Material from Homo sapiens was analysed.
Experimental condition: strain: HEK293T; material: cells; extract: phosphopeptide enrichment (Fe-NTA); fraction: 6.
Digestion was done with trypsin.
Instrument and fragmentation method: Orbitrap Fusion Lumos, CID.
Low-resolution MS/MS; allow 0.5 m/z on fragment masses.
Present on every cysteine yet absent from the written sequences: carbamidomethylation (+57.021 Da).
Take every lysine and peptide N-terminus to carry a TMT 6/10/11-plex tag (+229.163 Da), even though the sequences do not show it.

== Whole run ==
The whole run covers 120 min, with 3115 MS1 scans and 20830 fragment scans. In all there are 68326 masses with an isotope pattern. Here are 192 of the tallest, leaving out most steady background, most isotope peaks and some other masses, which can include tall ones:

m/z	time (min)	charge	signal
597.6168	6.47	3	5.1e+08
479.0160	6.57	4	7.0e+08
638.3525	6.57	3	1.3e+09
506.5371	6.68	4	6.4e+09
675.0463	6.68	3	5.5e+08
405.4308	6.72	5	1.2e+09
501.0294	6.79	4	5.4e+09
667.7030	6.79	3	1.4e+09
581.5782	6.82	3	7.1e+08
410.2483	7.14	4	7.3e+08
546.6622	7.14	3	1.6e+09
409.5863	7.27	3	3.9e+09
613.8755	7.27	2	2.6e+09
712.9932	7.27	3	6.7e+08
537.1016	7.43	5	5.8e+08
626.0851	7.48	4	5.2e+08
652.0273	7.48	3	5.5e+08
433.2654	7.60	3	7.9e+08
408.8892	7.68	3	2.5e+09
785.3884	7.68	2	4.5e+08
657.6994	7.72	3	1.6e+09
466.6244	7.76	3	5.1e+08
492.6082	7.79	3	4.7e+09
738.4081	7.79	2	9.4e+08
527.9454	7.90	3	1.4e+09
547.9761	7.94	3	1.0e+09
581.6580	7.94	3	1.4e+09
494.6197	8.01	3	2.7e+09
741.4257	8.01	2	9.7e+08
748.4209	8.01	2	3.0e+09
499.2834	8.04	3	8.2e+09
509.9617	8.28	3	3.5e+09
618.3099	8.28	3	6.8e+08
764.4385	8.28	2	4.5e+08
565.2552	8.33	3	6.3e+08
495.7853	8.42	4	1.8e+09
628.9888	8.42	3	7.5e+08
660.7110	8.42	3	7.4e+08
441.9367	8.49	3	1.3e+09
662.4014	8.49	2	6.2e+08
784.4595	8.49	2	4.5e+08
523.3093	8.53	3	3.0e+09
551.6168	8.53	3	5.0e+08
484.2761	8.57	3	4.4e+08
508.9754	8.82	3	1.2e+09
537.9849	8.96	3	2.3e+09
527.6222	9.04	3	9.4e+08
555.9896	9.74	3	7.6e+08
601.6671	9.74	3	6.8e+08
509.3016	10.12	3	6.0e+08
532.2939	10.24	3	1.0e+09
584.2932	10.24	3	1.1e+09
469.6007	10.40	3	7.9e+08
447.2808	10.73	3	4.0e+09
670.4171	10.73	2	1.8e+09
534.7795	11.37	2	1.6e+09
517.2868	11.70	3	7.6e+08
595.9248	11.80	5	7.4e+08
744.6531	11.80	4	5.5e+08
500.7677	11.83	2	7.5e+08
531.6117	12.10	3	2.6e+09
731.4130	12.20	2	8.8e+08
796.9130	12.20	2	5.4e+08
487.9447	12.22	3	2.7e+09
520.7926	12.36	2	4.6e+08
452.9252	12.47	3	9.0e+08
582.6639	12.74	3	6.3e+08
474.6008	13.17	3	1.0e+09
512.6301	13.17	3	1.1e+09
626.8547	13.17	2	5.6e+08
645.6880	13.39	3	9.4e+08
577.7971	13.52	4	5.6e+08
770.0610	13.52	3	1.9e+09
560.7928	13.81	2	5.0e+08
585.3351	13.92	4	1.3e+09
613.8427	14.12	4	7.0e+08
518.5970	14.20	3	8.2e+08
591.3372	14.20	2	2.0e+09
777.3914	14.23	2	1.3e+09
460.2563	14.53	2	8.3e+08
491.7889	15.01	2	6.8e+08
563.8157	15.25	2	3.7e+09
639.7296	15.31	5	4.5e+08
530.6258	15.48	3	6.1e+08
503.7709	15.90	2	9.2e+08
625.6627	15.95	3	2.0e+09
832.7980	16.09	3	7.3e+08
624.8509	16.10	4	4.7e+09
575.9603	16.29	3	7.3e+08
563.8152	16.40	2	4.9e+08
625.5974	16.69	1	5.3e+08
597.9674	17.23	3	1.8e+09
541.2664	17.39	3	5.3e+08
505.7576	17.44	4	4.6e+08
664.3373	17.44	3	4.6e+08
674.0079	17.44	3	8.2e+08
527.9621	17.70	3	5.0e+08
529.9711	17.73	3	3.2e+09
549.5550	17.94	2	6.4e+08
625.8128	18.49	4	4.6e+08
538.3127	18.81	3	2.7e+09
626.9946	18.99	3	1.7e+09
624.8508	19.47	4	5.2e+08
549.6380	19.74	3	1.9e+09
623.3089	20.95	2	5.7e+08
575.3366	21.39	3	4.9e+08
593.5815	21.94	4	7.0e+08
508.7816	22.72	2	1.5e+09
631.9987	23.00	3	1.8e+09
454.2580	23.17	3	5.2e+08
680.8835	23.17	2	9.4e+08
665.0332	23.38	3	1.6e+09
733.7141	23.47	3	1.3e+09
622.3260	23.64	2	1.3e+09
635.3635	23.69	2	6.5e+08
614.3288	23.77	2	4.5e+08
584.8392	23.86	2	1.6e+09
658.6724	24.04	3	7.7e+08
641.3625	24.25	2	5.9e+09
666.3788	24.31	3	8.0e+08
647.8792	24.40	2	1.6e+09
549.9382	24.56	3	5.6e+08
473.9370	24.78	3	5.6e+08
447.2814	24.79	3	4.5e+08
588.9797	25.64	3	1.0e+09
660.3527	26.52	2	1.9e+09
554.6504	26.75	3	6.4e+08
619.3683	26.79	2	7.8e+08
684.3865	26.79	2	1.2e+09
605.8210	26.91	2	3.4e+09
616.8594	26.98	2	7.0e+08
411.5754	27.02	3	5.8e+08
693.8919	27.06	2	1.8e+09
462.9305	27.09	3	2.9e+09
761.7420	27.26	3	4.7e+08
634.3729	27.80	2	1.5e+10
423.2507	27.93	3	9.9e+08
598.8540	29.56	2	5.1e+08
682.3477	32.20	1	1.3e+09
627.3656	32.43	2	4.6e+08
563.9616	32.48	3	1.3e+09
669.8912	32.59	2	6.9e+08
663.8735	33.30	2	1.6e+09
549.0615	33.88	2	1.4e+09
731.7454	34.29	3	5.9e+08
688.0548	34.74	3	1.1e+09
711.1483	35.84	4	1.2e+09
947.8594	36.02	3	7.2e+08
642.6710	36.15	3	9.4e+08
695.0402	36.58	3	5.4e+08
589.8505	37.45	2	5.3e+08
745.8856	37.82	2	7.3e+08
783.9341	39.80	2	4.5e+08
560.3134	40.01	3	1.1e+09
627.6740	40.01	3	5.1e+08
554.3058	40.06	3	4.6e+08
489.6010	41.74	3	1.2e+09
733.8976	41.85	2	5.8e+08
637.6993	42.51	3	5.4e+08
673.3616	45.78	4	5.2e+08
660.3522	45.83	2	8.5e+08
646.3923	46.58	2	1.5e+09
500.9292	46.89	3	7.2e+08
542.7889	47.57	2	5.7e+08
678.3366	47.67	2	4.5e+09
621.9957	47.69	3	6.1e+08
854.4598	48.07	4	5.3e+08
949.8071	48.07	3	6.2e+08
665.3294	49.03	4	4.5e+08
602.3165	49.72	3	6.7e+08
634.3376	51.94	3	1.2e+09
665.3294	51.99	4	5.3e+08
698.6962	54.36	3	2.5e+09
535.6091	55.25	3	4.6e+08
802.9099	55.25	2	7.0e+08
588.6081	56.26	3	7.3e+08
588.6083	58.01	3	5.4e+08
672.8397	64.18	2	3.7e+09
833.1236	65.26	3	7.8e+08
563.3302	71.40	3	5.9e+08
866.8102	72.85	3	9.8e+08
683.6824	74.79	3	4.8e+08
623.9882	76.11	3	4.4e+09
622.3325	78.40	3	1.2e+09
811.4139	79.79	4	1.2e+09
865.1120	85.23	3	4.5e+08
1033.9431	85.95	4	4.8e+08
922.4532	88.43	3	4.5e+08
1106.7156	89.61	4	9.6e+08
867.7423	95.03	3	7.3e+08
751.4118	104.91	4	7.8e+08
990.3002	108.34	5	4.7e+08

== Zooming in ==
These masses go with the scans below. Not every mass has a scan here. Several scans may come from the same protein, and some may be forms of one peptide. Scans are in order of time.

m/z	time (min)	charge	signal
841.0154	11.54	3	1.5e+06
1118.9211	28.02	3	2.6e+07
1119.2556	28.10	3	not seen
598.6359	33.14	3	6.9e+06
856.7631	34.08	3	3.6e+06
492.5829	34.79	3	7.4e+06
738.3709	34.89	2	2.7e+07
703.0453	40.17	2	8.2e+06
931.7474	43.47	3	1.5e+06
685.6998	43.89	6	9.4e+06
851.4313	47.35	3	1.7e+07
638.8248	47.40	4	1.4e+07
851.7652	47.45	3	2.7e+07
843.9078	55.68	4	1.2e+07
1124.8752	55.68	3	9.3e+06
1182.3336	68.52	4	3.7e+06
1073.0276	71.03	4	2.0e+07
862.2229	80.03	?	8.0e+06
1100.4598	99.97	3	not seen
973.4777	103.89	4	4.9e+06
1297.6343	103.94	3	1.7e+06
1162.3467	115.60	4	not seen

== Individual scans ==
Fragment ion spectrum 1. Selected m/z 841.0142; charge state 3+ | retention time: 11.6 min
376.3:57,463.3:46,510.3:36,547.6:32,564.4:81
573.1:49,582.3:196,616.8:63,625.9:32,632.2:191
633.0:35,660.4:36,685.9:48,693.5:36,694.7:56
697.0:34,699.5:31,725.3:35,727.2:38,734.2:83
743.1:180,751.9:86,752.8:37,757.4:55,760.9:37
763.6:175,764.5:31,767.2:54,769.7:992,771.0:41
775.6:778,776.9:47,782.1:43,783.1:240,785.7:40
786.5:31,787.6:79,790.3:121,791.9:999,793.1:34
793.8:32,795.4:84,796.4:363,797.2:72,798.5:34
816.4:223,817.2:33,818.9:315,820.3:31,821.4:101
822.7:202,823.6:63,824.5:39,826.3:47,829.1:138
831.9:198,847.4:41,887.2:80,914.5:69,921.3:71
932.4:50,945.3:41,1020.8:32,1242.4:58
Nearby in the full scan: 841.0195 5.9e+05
Peptide call: VTSDYHSGSS[Phospho]SS[Phospho]DEETSK, probability 25%; or VTSDYHSGSSS[Phospho]S[Phospho]DEETSK, probability 25%; or VTSDYHSGS[Phospho]SSS[Phospho]DEETSK, probability 20%; or VTSDYHSGSS[Phospho]S[Phospho]SDEETSK, probability 5%; or something else, probability 25%
Protein: Protein BTG3 (BTG3, Q14201), if the peptide is right
Assigned peaks (top candidate): y1 at 376.3; y2 at 463.3; y3 at 564.4; b9++ at 582.3; b10-H3PO4++ at 616.8; b4 at 632.2; b11-H3PO4++ at 660.4; y4 at 693.5; y11++ at 751.9; b5 or y12++ at 795.4; y5 at 822.7; y5 M+1 at 823.6; b6 at 932.4; y14++ at 945.3

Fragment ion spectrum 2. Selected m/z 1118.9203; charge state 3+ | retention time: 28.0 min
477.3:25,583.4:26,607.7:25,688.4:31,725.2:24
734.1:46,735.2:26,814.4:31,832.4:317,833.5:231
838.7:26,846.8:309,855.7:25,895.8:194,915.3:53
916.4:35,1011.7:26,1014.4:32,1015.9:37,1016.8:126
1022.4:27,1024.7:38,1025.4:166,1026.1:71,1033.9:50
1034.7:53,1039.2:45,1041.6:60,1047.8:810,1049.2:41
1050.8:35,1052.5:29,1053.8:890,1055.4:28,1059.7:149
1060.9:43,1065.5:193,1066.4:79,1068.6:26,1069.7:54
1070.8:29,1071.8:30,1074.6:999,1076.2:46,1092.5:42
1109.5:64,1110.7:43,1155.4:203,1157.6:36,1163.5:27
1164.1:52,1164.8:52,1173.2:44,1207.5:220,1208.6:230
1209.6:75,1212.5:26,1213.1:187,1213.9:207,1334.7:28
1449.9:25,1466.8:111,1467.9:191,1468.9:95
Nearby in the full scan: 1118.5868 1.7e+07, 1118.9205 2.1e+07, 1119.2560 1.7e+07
Peptide call: TKPTQAAGPSS[Phospho]PQKPPT[Phospho]PEETK picked at isotope +1, probability 60%; or TKPTQAAGPSS[Phospho]PQ[Deamidated]KPPT[Phospho]PEETK, probability 15%; or TKPTQAAGPS[Phospho]SPQKPPT[Phospho]PEETK picked at isotope +1, probability 10%; or TKPTQ[Deamidated]AAGPSS[Phospho]PQKPPT[Phospho]PEETK, probability 10%
Protein: DNA repair protein XRCC1 (XRCC1, P18887)
Assigned peaks (top candidate): y2 at 477.3; b2 at 688.4; y5-H2O at 814.4; y5 at 832.4; y11++ or b13++ at 895.8; y6-H3PO4 at 915.3; y6-H3PO4 M+1 at 916.4; b14-H3PO4++ at 1025.4; b14-H2O++ or b14-NH3++ at 1065.5; b6-NH3 at 1068.6; b14++ at 1074.6; y7-H2O at 1092.5; y8-H3PO4 at 1109.5; y8 at 1207.5; b17-H3PO4++ at 1213.1; b8 at 1213.9; y9-H3PO4 or b11-H3PO4 at 1466.8

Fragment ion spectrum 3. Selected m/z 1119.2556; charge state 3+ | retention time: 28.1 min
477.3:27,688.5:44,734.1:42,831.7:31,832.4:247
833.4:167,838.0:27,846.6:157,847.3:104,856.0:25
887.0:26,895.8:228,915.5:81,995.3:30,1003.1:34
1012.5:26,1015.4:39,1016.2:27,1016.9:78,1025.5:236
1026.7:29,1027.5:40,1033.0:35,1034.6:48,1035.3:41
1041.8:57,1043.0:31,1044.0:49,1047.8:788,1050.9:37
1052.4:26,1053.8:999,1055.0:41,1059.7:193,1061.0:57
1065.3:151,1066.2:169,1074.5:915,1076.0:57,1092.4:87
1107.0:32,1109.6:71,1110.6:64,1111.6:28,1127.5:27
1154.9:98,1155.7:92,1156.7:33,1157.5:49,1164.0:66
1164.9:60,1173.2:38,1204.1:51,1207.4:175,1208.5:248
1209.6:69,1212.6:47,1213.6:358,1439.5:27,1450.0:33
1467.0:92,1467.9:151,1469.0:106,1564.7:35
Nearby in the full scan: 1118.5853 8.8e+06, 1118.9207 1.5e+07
Peptide call: TKPTQAAGPSS[Phospho]PQKPPT[Phospho]PEETK picked at isotope +2, probability 70%; or TKPTQAAGPS[Phospho]SPQKPPT[Phospho]PEETK picked at isotope +2, probability 15%
Protein: DNA repair protein XRCC1 (XRCC1, P18887)
Assigned peaks (top candidate): y2 at 477.3; b2 at 688.5; y5 at 832.4; y5 M+1 at 833.4; b13-H3PO4++ or y11-H3PO4++ at 846.6; y10++ at 847.3; y11++ or b13++ at 895.8; y6-H3PO4 at 915.5; y6-H2O at 995.3; y7-H3PO4 at 1012.5; b14-H3PO4++ at 1025.5; b14-H2O++ at 1065.3; b14++ at 1074.5; y7-H2O at 1092.4; y8-H3PO4 at 1109.6; y8 at 1207.4; b17-H3PO4++ at 1212.6; b8 at 1213.6; y9-H3PO4 or b11-H3PO4 at 1467.0

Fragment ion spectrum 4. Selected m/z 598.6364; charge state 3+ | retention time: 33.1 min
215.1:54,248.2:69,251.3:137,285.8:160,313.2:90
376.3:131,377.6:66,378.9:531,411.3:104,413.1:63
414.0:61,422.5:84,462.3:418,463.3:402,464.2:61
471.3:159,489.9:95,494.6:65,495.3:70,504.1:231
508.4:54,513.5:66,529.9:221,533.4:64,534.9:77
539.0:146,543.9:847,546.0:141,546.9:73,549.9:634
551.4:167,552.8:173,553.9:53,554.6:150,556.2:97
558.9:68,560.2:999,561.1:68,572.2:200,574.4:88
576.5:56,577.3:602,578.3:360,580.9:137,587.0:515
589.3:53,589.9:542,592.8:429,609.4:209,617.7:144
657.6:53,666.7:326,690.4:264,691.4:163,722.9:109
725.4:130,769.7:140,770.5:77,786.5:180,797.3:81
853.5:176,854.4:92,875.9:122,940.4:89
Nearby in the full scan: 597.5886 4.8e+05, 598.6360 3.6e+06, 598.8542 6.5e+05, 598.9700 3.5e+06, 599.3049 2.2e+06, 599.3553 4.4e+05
Peptide call: RDS[Phospho]WSYINSK, probability 95%
Protein: Integrin alpha-4 (ITGA4, P13612)
Assigned peaks: b2++ at 251.3; b3-H3PO4++ at 285.8; y1 at 376.3; b4-H3PO4++ at 378.9; b5-H3PO4++ at 422.5; b6-H3PO4++ at 504.1; b6-H2O++ at 543.9; b6++ at 552.8; b7-H3PO4++ or y3-NH3 at 560.2; y3 at 577.3; prec-H2O+++ at 592.8; b7++ at 609.4; b8++ at 666.7; y4 at 690.4; y5 at 853.5; y6 at 940.4

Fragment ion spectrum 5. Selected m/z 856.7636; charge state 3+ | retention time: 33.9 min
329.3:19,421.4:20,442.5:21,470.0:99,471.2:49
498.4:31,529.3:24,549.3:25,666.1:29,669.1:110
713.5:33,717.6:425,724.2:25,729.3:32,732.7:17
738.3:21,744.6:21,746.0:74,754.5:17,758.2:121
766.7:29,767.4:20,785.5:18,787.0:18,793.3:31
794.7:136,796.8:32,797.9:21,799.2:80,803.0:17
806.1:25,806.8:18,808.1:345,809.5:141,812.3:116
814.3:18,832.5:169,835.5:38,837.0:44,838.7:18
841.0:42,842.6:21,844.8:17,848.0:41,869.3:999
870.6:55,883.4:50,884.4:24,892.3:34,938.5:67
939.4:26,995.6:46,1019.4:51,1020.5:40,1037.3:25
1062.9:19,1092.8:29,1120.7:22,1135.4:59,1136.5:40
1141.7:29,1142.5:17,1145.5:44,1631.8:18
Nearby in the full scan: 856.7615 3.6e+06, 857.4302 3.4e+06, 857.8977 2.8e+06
Peptide call: VPASETS[Phospho]PGPPPM[Oxidation]GPPPPSSK, probability 90%
Protein: Steroid receptor RNA activator 1 (SRA1, Q9HD15)
Assigned peaks: y7++ at 470.0; y8++ at 498.4; y11++ at 669.1; b5 at 713.5; y12++ at 717.6; b13-H3PO4++ at 738.3; y5 at 744.6; y13++ at 746.0; b14-H3PO4++ at 766.7; y14++ at 794.7; y15-H2O++ or y15-NH3++ at 869.3; b7-H3PO4 at 883.4; b7-H3PO4 M+1 at 884.4; y7 at 938.5; y7 M+1 at 939.4; y8 at 995.6; y20++ at 1120.7; b9 at 1135.4; b9 M+1 at 1136.5

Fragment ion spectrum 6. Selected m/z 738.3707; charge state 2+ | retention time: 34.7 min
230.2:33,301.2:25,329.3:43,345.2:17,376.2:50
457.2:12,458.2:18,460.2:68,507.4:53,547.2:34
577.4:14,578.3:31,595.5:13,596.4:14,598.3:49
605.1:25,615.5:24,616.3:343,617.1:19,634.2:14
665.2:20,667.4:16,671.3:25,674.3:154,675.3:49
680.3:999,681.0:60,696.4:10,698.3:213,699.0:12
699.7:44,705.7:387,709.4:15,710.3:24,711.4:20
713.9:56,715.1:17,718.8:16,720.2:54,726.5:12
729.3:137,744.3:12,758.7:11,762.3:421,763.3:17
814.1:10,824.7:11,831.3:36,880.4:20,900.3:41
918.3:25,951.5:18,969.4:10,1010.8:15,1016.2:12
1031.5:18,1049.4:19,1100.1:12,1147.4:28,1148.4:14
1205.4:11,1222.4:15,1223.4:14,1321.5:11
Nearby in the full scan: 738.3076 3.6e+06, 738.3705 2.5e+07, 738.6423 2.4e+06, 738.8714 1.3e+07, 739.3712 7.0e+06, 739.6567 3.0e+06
Peptide call: VMSS[Phospho]PSAMK, probability 98%
Protein: BRCA1-associated RING domain protein 1 (BARD1, Q99728)
Assigned peaks: a1 at 301.2; b1 at 329.3; y1 at 376.2; b2 at 460.2; y2 at 507.4; b3 at 547.2; y3 at 578.3; b4-H3PO4 at 616.3; b4-H3PO4 M+1 at 617.1; prec-H2O++ at 729.3; y5 at 762.3; y5 M+1 at 763.3; y6-H3PO4 at 831.3; b6-H2O at 880.4; y7-H3PO4 at 918.3; y8-H3PO4 at 1049.4; y8 at 1147.4; y8 M+1 at 1148.4

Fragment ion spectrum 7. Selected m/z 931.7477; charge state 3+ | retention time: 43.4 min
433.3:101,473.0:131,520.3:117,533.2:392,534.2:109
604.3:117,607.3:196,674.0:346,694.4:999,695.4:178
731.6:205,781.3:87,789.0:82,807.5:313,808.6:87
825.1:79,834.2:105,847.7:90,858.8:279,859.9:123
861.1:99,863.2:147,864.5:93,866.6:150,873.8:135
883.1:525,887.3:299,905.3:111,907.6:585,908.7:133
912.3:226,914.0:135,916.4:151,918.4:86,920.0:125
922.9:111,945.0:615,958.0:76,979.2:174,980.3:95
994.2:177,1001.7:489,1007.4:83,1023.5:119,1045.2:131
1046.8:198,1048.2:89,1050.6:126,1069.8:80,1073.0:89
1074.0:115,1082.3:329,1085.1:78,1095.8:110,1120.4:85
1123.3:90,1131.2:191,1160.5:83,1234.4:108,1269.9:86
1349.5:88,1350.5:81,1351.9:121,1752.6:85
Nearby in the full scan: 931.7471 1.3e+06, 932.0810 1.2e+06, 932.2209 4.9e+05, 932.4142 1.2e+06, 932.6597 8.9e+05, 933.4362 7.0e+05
Peptide call: TSDAPYDS[Phospho]ADDWSEHISSSGK, probability 99%
Protein: WW domain-containing adapter protein with coiled-coil (WAC, Q9BTA9)
Assigned peaks: y2 at 433.3; y7++ at 473.0; y3 at 520.3; b3 at 533.2; b3 M+1 at 534.2; b4 at 604.3; y4 at 607.3; y10++ at 674.0; y5 at 694.4; y5 M+1 at 695.4; y11++ at 731.6; y12++ at 789.0; y6 at 807.5; y6 M+1 at 808.6; y14++ at 907.6; b14-H2O++ or y15-H3PO4++ at 916.4; b15-H3PO4++ at 945.0; b15++ at 994.2; b16-H3PO4++ at 1001.7; b17-H3PO4++ at 1045.2; y16++ at 1046.8; b16++ at 1050.6; y18-H3PO4++ at 1082.3; b17-H2O++ at 1085.1; y17++ at 1095.8; y18++ at 1131.2; y9 at 1160.5; b10-H3PO4 at 1234.4; b11-H3PO4 at 1349.5; b11-H3PO4 M+1 at 1350.5

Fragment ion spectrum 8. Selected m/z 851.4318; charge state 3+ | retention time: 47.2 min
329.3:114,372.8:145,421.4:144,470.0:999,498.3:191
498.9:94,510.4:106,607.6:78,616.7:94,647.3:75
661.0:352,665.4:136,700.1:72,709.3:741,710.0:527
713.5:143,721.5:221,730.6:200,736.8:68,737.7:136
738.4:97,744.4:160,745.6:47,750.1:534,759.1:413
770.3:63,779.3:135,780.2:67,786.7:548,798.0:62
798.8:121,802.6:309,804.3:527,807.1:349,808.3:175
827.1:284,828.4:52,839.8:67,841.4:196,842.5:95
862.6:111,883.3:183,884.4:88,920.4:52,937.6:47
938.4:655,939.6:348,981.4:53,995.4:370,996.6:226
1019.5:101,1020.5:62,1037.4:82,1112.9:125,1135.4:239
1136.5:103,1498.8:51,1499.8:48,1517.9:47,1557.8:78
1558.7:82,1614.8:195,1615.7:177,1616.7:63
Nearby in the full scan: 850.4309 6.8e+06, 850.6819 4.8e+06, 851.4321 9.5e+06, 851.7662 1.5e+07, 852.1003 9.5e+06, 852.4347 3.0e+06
Compared with scan 5, this peptide measures about 16.00 Da lighter. Recurring here: that scan's b9, y5, y7, y7++, y8 and y8++. Moved by the same mass, divided by the ion's charge: that scan's y11++ to 661.0, y12++ to 709.3, y13++ to 737.7, y14++ to 786.7, y20++ to 1112.9.
Peptide call: VPASETS[Phospho]PGPPPMGPPPPSSK, probability 55%; or VPAS[Phospho]ETSPGPPPMGPPPPSSK, probability 30%; or VPASET[Phospho]SPGPPPMGPPPPSSK, probability 10%
Protein: Steroid receptor RNA activator 1 (SRA1, Q9HD15)
Assigned peaks (top candidate): b1 at 329.3; y5++ at 372.8; y6++ at 421.4; y7++ at 470.0; y8++ at 498.3; b10-H2O++ at 607.6; b10++ or b11-H3PO4++ at 616.7; y4 at 647.3; y11++ at 661.0; b11++ at 665.4; y12++ at 709.3; b5 or b12++ at 713.5; b13-H3PO4++ at 730.6; y13++ at 737.7; y5 at 744.4; y5 M+1 at 745.6; b14-H3PO4++ at 759.1; b13-H2O++ at 770.3; b13++ at 779.3; y14++ at 786.7; b14-H2O++ at 798.8; y6 at 841.4; y6 M+1 at 842.5; b7-H3PO4 at 883.3; b7-H3PO4 M+1 at 884.4; y7 at 938.4; y7 M+1 at 939.6; b7 at 981.4; y8 at 995.4; y18-H2O++ at 1019.5; b9-H3PO4 at 1037.4; y20++ at 1112.9; b9 at 1135.4; b9 M+1 at 1136.5; b13 at 1557.8; b13 M+1 at 1558.7; b14 at 1614.8; b14 M+1 at 1615.7

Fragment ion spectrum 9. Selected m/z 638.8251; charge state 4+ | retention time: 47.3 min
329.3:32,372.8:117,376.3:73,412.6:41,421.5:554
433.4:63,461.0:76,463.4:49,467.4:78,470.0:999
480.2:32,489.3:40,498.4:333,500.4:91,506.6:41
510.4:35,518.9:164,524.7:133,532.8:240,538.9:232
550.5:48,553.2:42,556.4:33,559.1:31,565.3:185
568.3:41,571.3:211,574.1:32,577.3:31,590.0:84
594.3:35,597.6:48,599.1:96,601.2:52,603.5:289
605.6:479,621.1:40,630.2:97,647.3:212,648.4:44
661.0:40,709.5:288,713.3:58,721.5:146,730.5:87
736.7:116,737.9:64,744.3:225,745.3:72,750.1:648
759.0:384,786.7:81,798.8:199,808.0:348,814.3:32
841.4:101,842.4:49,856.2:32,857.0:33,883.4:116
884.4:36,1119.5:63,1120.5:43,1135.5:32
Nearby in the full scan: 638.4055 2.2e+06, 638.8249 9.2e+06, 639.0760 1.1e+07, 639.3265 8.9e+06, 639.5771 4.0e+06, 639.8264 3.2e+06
Compared with scan 5, this peptide measures about 16.00 Da lighter. The peaks in common include scan 5's b5, b9, y5, y7++ and y8++. Moved by the same mass, divided by the ion's charge: that scan's y11++ to 661.0, y12++ to 709.5, y14++ to 786.7.
Peptide call: VPASETS[Phospho]PGPPPMGPPPPSSK, probability 90%
Protein: Steroid receptor RNA activator 1 (SRA1, Q9HD15)
Assigned peaks: b1 at 329.3; y5++ at 372.8; y1 at 376.3; y6++ at 421.5; y2 at 463.4; y7++ at 470.0; y8++ at 498.4; y4-NH3 at 630.2; y4 at 647.3; y4 M+1 at 648.4; y11++ at 661.0; y12++ at 709.5; b5 at 713.3; b13-H3PO4++ at 730.5; y5 at 744.3; y5 M+1 at 745.3; b14-H3PO4++ at 759.0; y14++ at 786.7; b14-H2O++ at 798.8; b14++ at 808.0; b6 at 814.3; y6 at 841.4; y6 M+1 at 842.4; b7-H3PO4 at 883.4; b7-H3PO4 M+1 at 884.4; b9 at 1135.5

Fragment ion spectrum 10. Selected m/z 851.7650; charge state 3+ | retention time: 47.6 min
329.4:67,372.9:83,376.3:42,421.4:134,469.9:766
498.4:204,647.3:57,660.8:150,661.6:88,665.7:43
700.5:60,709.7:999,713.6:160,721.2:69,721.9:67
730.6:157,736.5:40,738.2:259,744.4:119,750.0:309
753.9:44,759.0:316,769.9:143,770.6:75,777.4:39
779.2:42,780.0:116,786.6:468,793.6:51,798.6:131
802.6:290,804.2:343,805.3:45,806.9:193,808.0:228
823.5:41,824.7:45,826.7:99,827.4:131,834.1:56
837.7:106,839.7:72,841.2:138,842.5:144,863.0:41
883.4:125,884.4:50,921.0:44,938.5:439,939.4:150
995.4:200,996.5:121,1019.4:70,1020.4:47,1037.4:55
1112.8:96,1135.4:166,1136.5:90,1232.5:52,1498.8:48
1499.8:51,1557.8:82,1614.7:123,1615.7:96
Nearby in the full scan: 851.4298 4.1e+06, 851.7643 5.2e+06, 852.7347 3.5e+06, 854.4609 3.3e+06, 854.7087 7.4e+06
Peptide call: VPASETS[Phospho]PGPPPMGPPPPSSK picked at isotope +1, probability 55%; or VPAS[Phospho]ETSPGPPPMGPPPPSSK picked at isotope +1, probability 30%; or VPASET[Phospho]SPGPPPMGPPPPSSK picked at isotope +1, probability 10%
Protein: Steroid receptor RNA activator 1 (SRA1, Q9HD15)
Assigned peaks (top candidate): y5++ at 372.9; y1 at 376.3; y6++ at 421.4; y7++ at 469.9; y8++ at 498.4; y4 at 647.3; y11++ at 660.8; y12++ at 709.7; b12++ at 713.6; b13-H3PO4++ at 730.6; y13++ at 738.2; y5 at 744.4; b14-H3PO4++ at 759.0; y14-H2O++ at 777.4; b13++ at 779.2; y14++ at 786.6; b14++ at 808.0; y6-H2O at 823.5; b7-H3PO4 at 883.4; b7-H3PO4 M+1 at 884.4; y7 at 938.5; y7 M+1 at 939.4; y8 at 995.4; y18-H2O++ at 1019.4; b9-H3PO4 at 1037.4; y20++ at 1112.8; b9 at 1135.4; b9 M+1 at 1136.5; b10 at 1232.5; b13 at 1557.8; b14 at 1614.7; b14 M+1 at 1615.7

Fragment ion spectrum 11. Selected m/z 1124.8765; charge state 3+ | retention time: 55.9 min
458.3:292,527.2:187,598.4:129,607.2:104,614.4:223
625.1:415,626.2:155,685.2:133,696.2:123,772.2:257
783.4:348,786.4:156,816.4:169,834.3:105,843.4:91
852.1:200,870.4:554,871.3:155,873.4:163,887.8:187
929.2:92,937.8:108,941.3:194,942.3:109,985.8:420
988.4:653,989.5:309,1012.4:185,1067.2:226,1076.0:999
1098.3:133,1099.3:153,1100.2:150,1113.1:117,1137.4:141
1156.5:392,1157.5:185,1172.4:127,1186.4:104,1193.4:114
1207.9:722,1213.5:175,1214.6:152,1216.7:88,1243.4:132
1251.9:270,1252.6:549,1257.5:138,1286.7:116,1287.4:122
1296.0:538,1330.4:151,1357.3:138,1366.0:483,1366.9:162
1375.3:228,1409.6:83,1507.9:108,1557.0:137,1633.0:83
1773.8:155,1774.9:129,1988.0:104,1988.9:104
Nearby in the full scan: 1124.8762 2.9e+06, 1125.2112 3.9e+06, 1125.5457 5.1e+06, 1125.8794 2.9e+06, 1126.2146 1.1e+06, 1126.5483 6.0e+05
Peptide call: TSPVTASDPAGPSYAAATLQASSAASSAS[Phospho]PVSR, probability 90%
Protein: DNA repair protein XRCC1 (XRCC1, P18887)
Assigned peaks: y4 at 458.3; y5-H3PO4 at 527.2; y5-H2O or b11++ at 607.2; b4 at 614.4; y5 at 625.1; y5 M+1 at 626.2; y7-H3PO4 at 685.2; y6 at 696.2; y7 at 783.4; b6 at 786.4; y9-H3PO4 at 843.4; b16++ at 852.1; y8 at 870.4; b7 at 873.4; b17++ at 887.8; b18++ at 937.8; y9 at 941.3; y9 M+1 at 942.3; b19-H2O++ at 985.8; b8 or y20++ at 988.4; y10 at 1012.4; y11 at 1099.3; b22++ at 1137.4; b10 at 1156.5; b10 M+1 at 1157.5; y12 at 1186.4; y25++ at 1193.4; b24-H2O++ at 1207.9; b11 at 1213.5; b11 M+1 at 1214.6; b24++ at 1216.7; b25-H2O++ at 1243.4; b25++ at 1252.6; y13 at 1257.5; b26-H2O++ at 1286.7; y14-H3PO4 at 1287.4; b26++ at 1296.0; b28-H2O++ at 1366.0; b29-H3PO4++ at 1409.6; b17 at 1773.8; b17 M+1 at 1774.9; b19 at 1988.0; b19 M+1 at 1988.9

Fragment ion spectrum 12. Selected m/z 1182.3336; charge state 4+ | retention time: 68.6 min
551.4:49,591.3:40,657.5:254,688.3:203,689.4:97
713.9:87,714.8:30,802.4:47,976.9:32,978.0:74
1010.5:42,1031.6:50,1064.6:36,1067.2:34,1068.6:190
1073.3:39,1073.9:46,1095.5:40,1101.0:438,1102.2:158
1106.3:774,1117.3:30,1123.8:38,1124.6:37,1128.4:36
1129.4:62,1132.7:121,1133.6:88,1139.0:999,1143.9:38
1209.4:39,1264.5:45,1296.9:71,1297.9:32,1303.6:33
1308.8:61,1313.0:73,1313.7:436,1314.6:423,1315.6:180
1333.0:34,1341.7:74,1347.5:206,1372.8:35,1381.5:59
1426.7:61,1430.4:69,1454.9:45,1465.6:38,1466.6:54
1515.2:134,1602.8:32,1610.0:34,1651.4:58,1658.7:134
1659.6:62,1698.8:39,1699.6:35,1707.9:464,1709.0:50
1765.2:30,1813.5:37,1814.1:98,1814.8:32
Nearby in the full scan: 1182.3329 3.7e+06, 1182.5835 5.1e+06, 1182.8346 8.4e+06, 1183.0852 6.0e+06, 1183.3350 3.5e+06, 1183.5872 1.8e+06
Peptide call: KYTLENKEEGS[Phospho]LSDT[Phospho]EADAVSGQLPDPTTNPSAGK, probability 20%; or KYTLENKEEGS[Phospho]LS[Phospho]DTEADAVSGQLPDPTTNPSAGK, probability 15%; or KYT[Phospho]LENKEEGSLSDT[Phospho]EADAVSGQLPDPTTNPSAGK, probability 10%; or KYTLENKEEGS[Phospho]LSDTEADAVS[Phospho]GQLPDPTTNPSAGK, probability 10%; or something else, probability 45%
Protein: Leucine-rich repeat-containing protein 47 (LRRC47, Q8N1G4), if the peptide is right
Assigned peaks (top candidate): y9++ at 551.4; y4 at 591.3; y11++ at 657.5; y5 at 688.3; y5 M+1 at 689.4; y12++ at 713.9; y6 at 802.4; b12-H3PO4++ at 1031.6; b23-H3PO4+++ at 1068.6; b23+++ at 1101.0; b24-H3PO4+++ at 1106.3; b14-H3PO4++ at 1132.7; b24+++ at 1139.0; y11 at 1313.7; y11 M+1 at 1314.6; b30+++ at 1347.5; y12 at 1426.7; b20++ at 1515.2; b24-H3PO4++ at 1658.7

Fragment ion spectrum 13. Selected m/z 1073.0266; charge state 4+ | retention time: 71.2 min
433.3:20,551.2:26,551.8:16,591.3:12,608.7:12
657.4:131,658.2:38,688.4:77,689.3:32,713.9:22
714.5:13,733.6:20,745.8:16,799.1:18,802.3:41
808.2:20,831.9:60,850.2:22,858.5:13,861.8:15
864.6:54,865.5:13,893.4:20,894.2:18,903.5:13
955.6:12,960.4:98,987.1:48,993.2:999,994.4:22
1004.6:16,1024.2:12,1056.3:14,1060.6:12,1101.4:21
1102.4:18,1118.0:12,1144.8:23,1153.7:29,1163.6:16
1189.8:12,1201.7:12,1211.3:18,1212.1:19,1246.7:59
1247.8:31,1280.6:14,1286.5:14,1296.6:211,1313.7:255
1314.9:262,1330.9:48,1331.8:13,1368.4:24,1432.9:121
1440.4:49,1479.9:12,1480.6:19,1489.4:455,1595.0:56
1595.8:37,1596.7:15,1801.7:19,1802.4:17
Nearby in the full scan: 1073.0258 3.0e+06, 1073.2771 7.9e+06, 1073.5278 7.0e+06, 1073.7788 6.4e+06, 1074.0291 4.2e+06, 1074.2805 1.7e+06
Peptide call: YTLENKEEGSLS[Phospho]DTEADAVSGQLPDPTTNPSAGK, probability 40%; or YTLENKEEGS[Phospho]LSDTEADAVSGQLPDPTTNPSAGK, probability 20%; or YTLENKEEGSLSDT[Phospho]EADAVSGQLPDPTTNPSAGK, probability 20%; or Y[Phospho]TLENKEEGSLSDTEADAVSGQLPDPTTNPSAGK, probability 10%
Protein: Leucine-rich repeat-containing protein 47 (LRRC47, Q8N1G4)
Assigned peaks (top candidate): y9++ at 551.2; y11++ at 657.4; y5 at 688.4; y5 M+1 at 689.3; y12++ at 713.9; y6 at 802.3; b23-H3PO4+++ at 960.4; y9 at 1101.4; y9 M+1 at 1102.4; b16++ at 1153.7; b18++ at 1246.7; b19++ or y11-NH3 at 1296.6; y11 at 1313.7; b21++ at 1368.4

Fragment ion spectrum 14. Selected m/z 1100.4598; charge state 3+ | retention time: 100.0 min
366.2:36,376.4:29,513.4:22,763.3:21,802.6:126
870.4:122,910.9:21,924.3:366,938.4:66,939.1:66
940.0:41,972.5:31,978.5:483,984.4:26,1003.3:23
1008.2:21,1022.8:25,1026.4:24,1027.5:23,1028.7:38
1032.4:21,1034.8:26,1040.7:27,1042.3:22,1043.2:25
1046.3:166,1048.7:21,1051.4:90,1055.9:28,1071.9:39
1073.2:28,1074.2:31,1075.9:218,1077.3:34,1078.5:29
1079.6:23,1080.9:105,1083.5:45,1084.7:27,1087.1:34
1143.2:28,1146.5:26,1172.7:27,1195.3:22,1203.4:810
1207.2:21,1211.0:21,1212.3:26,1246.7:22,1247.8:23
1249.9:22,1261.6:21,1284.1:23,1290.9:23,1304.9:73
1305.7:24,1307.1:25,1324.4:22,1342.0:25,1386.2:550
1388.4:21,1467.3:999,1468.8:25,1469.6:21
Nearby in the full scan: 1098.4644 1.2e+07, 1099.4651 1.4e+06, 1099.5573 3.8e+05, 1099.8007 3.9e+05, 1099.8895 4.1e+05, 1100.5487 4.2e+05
Peptide call: not identified

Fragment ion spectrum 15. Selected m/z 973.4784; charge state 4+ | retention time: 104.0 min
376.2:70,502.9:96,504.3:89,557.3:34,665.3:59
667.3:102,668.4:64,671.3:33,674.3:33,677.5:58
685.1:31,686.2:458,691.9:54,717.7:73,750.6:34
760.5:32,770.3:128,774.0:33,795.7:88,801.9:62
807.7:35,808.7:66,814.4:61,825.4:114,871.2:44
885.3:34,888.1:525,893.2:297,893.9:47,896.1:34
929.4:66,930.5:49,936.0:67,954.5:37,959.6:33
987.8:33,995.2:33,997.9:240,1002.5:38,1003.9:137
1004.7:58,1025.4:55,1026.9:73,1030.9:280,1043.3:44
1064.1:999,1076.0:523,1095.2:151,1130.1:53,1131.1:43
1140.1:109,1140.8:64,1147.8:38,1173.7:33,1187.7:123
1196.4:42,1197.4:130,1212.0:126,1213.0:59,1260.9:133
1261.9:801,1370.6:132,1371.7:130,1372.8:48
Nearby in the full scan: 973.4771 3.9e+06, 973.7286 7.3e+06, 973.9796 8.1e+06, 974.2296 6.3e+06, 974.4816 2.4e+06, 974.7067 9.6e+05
Peptide call: DVLDIEQFS[Phospho]T[Phospho]VKGVELEPTDQDFYQK, probability 90%
Protein: G protein-coupled receptor kinase 6 (GRK6, P43250)
Assigned peaks: y1 at 376.2; y2 at 504.3; b3 at 557.3; y3 at 667.3; y9++ at 686.2; y4 at 814.4; y5 at 929.4; y5 M+1 at 930.5; b12++ at 997.9; b7-NH3 at 1025.4; b14++ at 1076.0; b15++ at 1140.1; b16-H3PO4++ at 1147.8; b16-H2O++ at 1187.7; b17-H3PO4++ at 1212.0; b18-H3PO4++ or b17++ at 1260.9; y9 at 1370.6; y9 M+1 at 1371.7

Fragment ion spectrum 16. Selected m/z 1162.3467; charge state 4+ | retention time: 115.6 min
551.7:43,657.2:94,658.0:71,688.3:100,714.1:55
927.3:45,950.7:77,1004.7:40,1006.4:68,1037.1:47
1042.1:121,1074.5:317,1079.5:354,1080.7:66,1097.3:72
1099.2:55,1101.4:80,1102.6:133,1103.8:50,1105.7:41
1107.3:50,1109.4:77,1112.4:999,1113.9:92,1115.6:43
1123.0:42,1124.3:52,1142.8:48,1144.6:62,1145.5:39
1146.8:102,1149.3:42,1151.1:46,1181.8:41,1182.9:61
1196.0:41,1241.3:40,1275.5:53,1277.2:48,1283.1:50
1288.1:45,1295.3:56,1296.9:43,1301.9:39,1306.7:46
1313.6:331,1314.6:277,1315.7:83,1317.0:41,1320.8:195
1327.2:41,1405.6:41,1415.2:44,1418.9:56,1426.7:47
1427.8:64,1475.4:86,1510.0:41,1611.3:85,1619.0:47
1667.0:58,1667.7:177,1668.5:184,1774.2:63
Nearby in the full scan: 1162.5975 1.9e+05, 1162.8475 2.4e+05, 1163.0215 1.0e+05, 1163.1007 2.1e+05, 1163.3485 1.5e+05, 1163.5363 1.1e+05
Peptide call: KYTLENKEEGS[Phospho]LSDTEADAVSGQLPDPTTNPSAGK, probability 30%; or KY[Phospho]TLENKEEGSLSDTEADAVSGQLPDPTTNPSAGK, probability 15%; or KYTLENKEEGSLS[Phospho]DTEADAVSGQLPDPTTNPSAGK, probability 15%; or KYT[Phospho]LENKEEGSLSDTEADAVSGQLPDPTTNPSAGK, probability 10%; or something else, probability 30%
Protein: Leucine-rich repeat-containing protein 47 (LRRC47, Q8N1G4), if the peptide is right
Assigned peaks (top candidate): y11++ at 657.2; y5 at 688.3; b23+++ at 1074.5; b24-H3PO4+++ at 1079.5; y9 at 1101.4; b24+++ at 1112.4; b17-H3PO4++ at 1283.1; y11 at 1313.6; y11 M+1 at 1314.6; y12 at 1426.7; b25-H3PO4++ at 1667.0; b24++ at 1667.7

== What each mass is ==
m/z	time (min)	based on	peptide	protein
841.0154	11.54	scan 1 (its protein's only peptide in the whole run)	VTSDYHSGSS[Phospho]SS[Phospho]DEETSK (only a guess)	BTG3, if the peptide is right (rests on one peptide)
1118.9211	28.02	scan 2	TKPTQAAGPSS[Phospho]PQKPPT[Phospho]PEETK picked at isotope +1 (modification uncertain)	XRCC1
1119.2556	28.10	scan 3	TKPTQAAGPSS[Phospho]PQKPPT[Phospho]PEETK picked at isotope +2 (site uncertain)	XRCC1
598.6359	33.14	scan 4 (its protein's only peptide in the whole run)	RDS[Phospho]WSYINSK	ITGA4 (rests on one peptide)
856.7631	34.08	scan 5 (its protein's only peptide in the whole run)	VPASETS[Phospho]PGPPPM[Oxidation]GPPPPSSK	SRA1 (rests on one peptide)
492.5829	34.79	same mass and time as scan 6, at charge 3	VMSS[Phospho]PSAMK	BARD1
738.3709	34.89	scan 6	VMSS[Phospho]PSAMK	BARD1
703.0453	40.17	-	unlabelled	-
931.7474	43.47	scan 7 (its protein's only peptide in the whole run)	TSDAPYDS[Phospho]ADDWSEHISSSGK	WAC (rests on one peptide)
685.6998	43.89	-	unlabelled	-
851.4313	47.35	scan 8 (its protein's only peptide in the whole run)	VPASETS[Phospho]PGPPPMGPPPPSSK (site uncertain)	SRA1 (rests on one peptide)
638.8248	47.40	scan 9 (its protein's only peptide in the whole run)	VPASETS[Phospho]PGPPPMGPPPPSSK	SRA1 (rests on one peptide)
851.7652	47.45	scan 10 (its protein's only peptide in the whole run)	VPASETS[Phospho]PGPPPMGPPPPSSK picked at isotope +1 (site uncertain)	SRA1 (rests on one peptide)
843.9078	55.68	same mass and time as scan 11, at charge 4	TSPVTASDPAGPSYAAATLQASSAASSAS[Phospho]PVSR	XRCC1
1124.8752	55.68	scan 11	TSPVTASDPAGPSYAAATLQASSAASSAS[Phospho]PVSR	XRCC1
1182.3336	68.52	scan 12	KYTLENKEEGS[Phospho]LSDT[Phospho]EADAVSGQLPDPTTNPSAGK (only a guess)	LRRC47, if the peptide is right
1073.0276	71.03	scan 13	YTLENKEEGSLS[Phospho]DTEADAVSGQLPDPTTNPSAGK (site uncertain)	LRRC47
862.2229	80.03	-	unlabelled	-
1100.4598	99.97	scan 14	unlabelled	-
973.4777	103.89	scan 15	DVLDIEQFS[Phospho]T[Phospho]VKGVELEPTDQDFYQK	GRK6
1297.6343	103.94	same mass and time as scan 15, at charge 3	DVLDIEQFS[Phospho]T[Phospho]VKGVELEPTDQDFYQK	GRK6
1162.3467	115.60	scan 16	KYTLENKEEGS[Phospho]LSDTEADAVSGQLPDPTTNPSAGK (only a guess)	LRRC47, if the peptide is right

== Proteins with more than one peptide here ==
- Scans 2, 3 and 11: 2 peptides of DNA repair protein XRCC1 (XRCC1, P18887). These scans cover residues 198-230 and 437-458 of its 633 residues.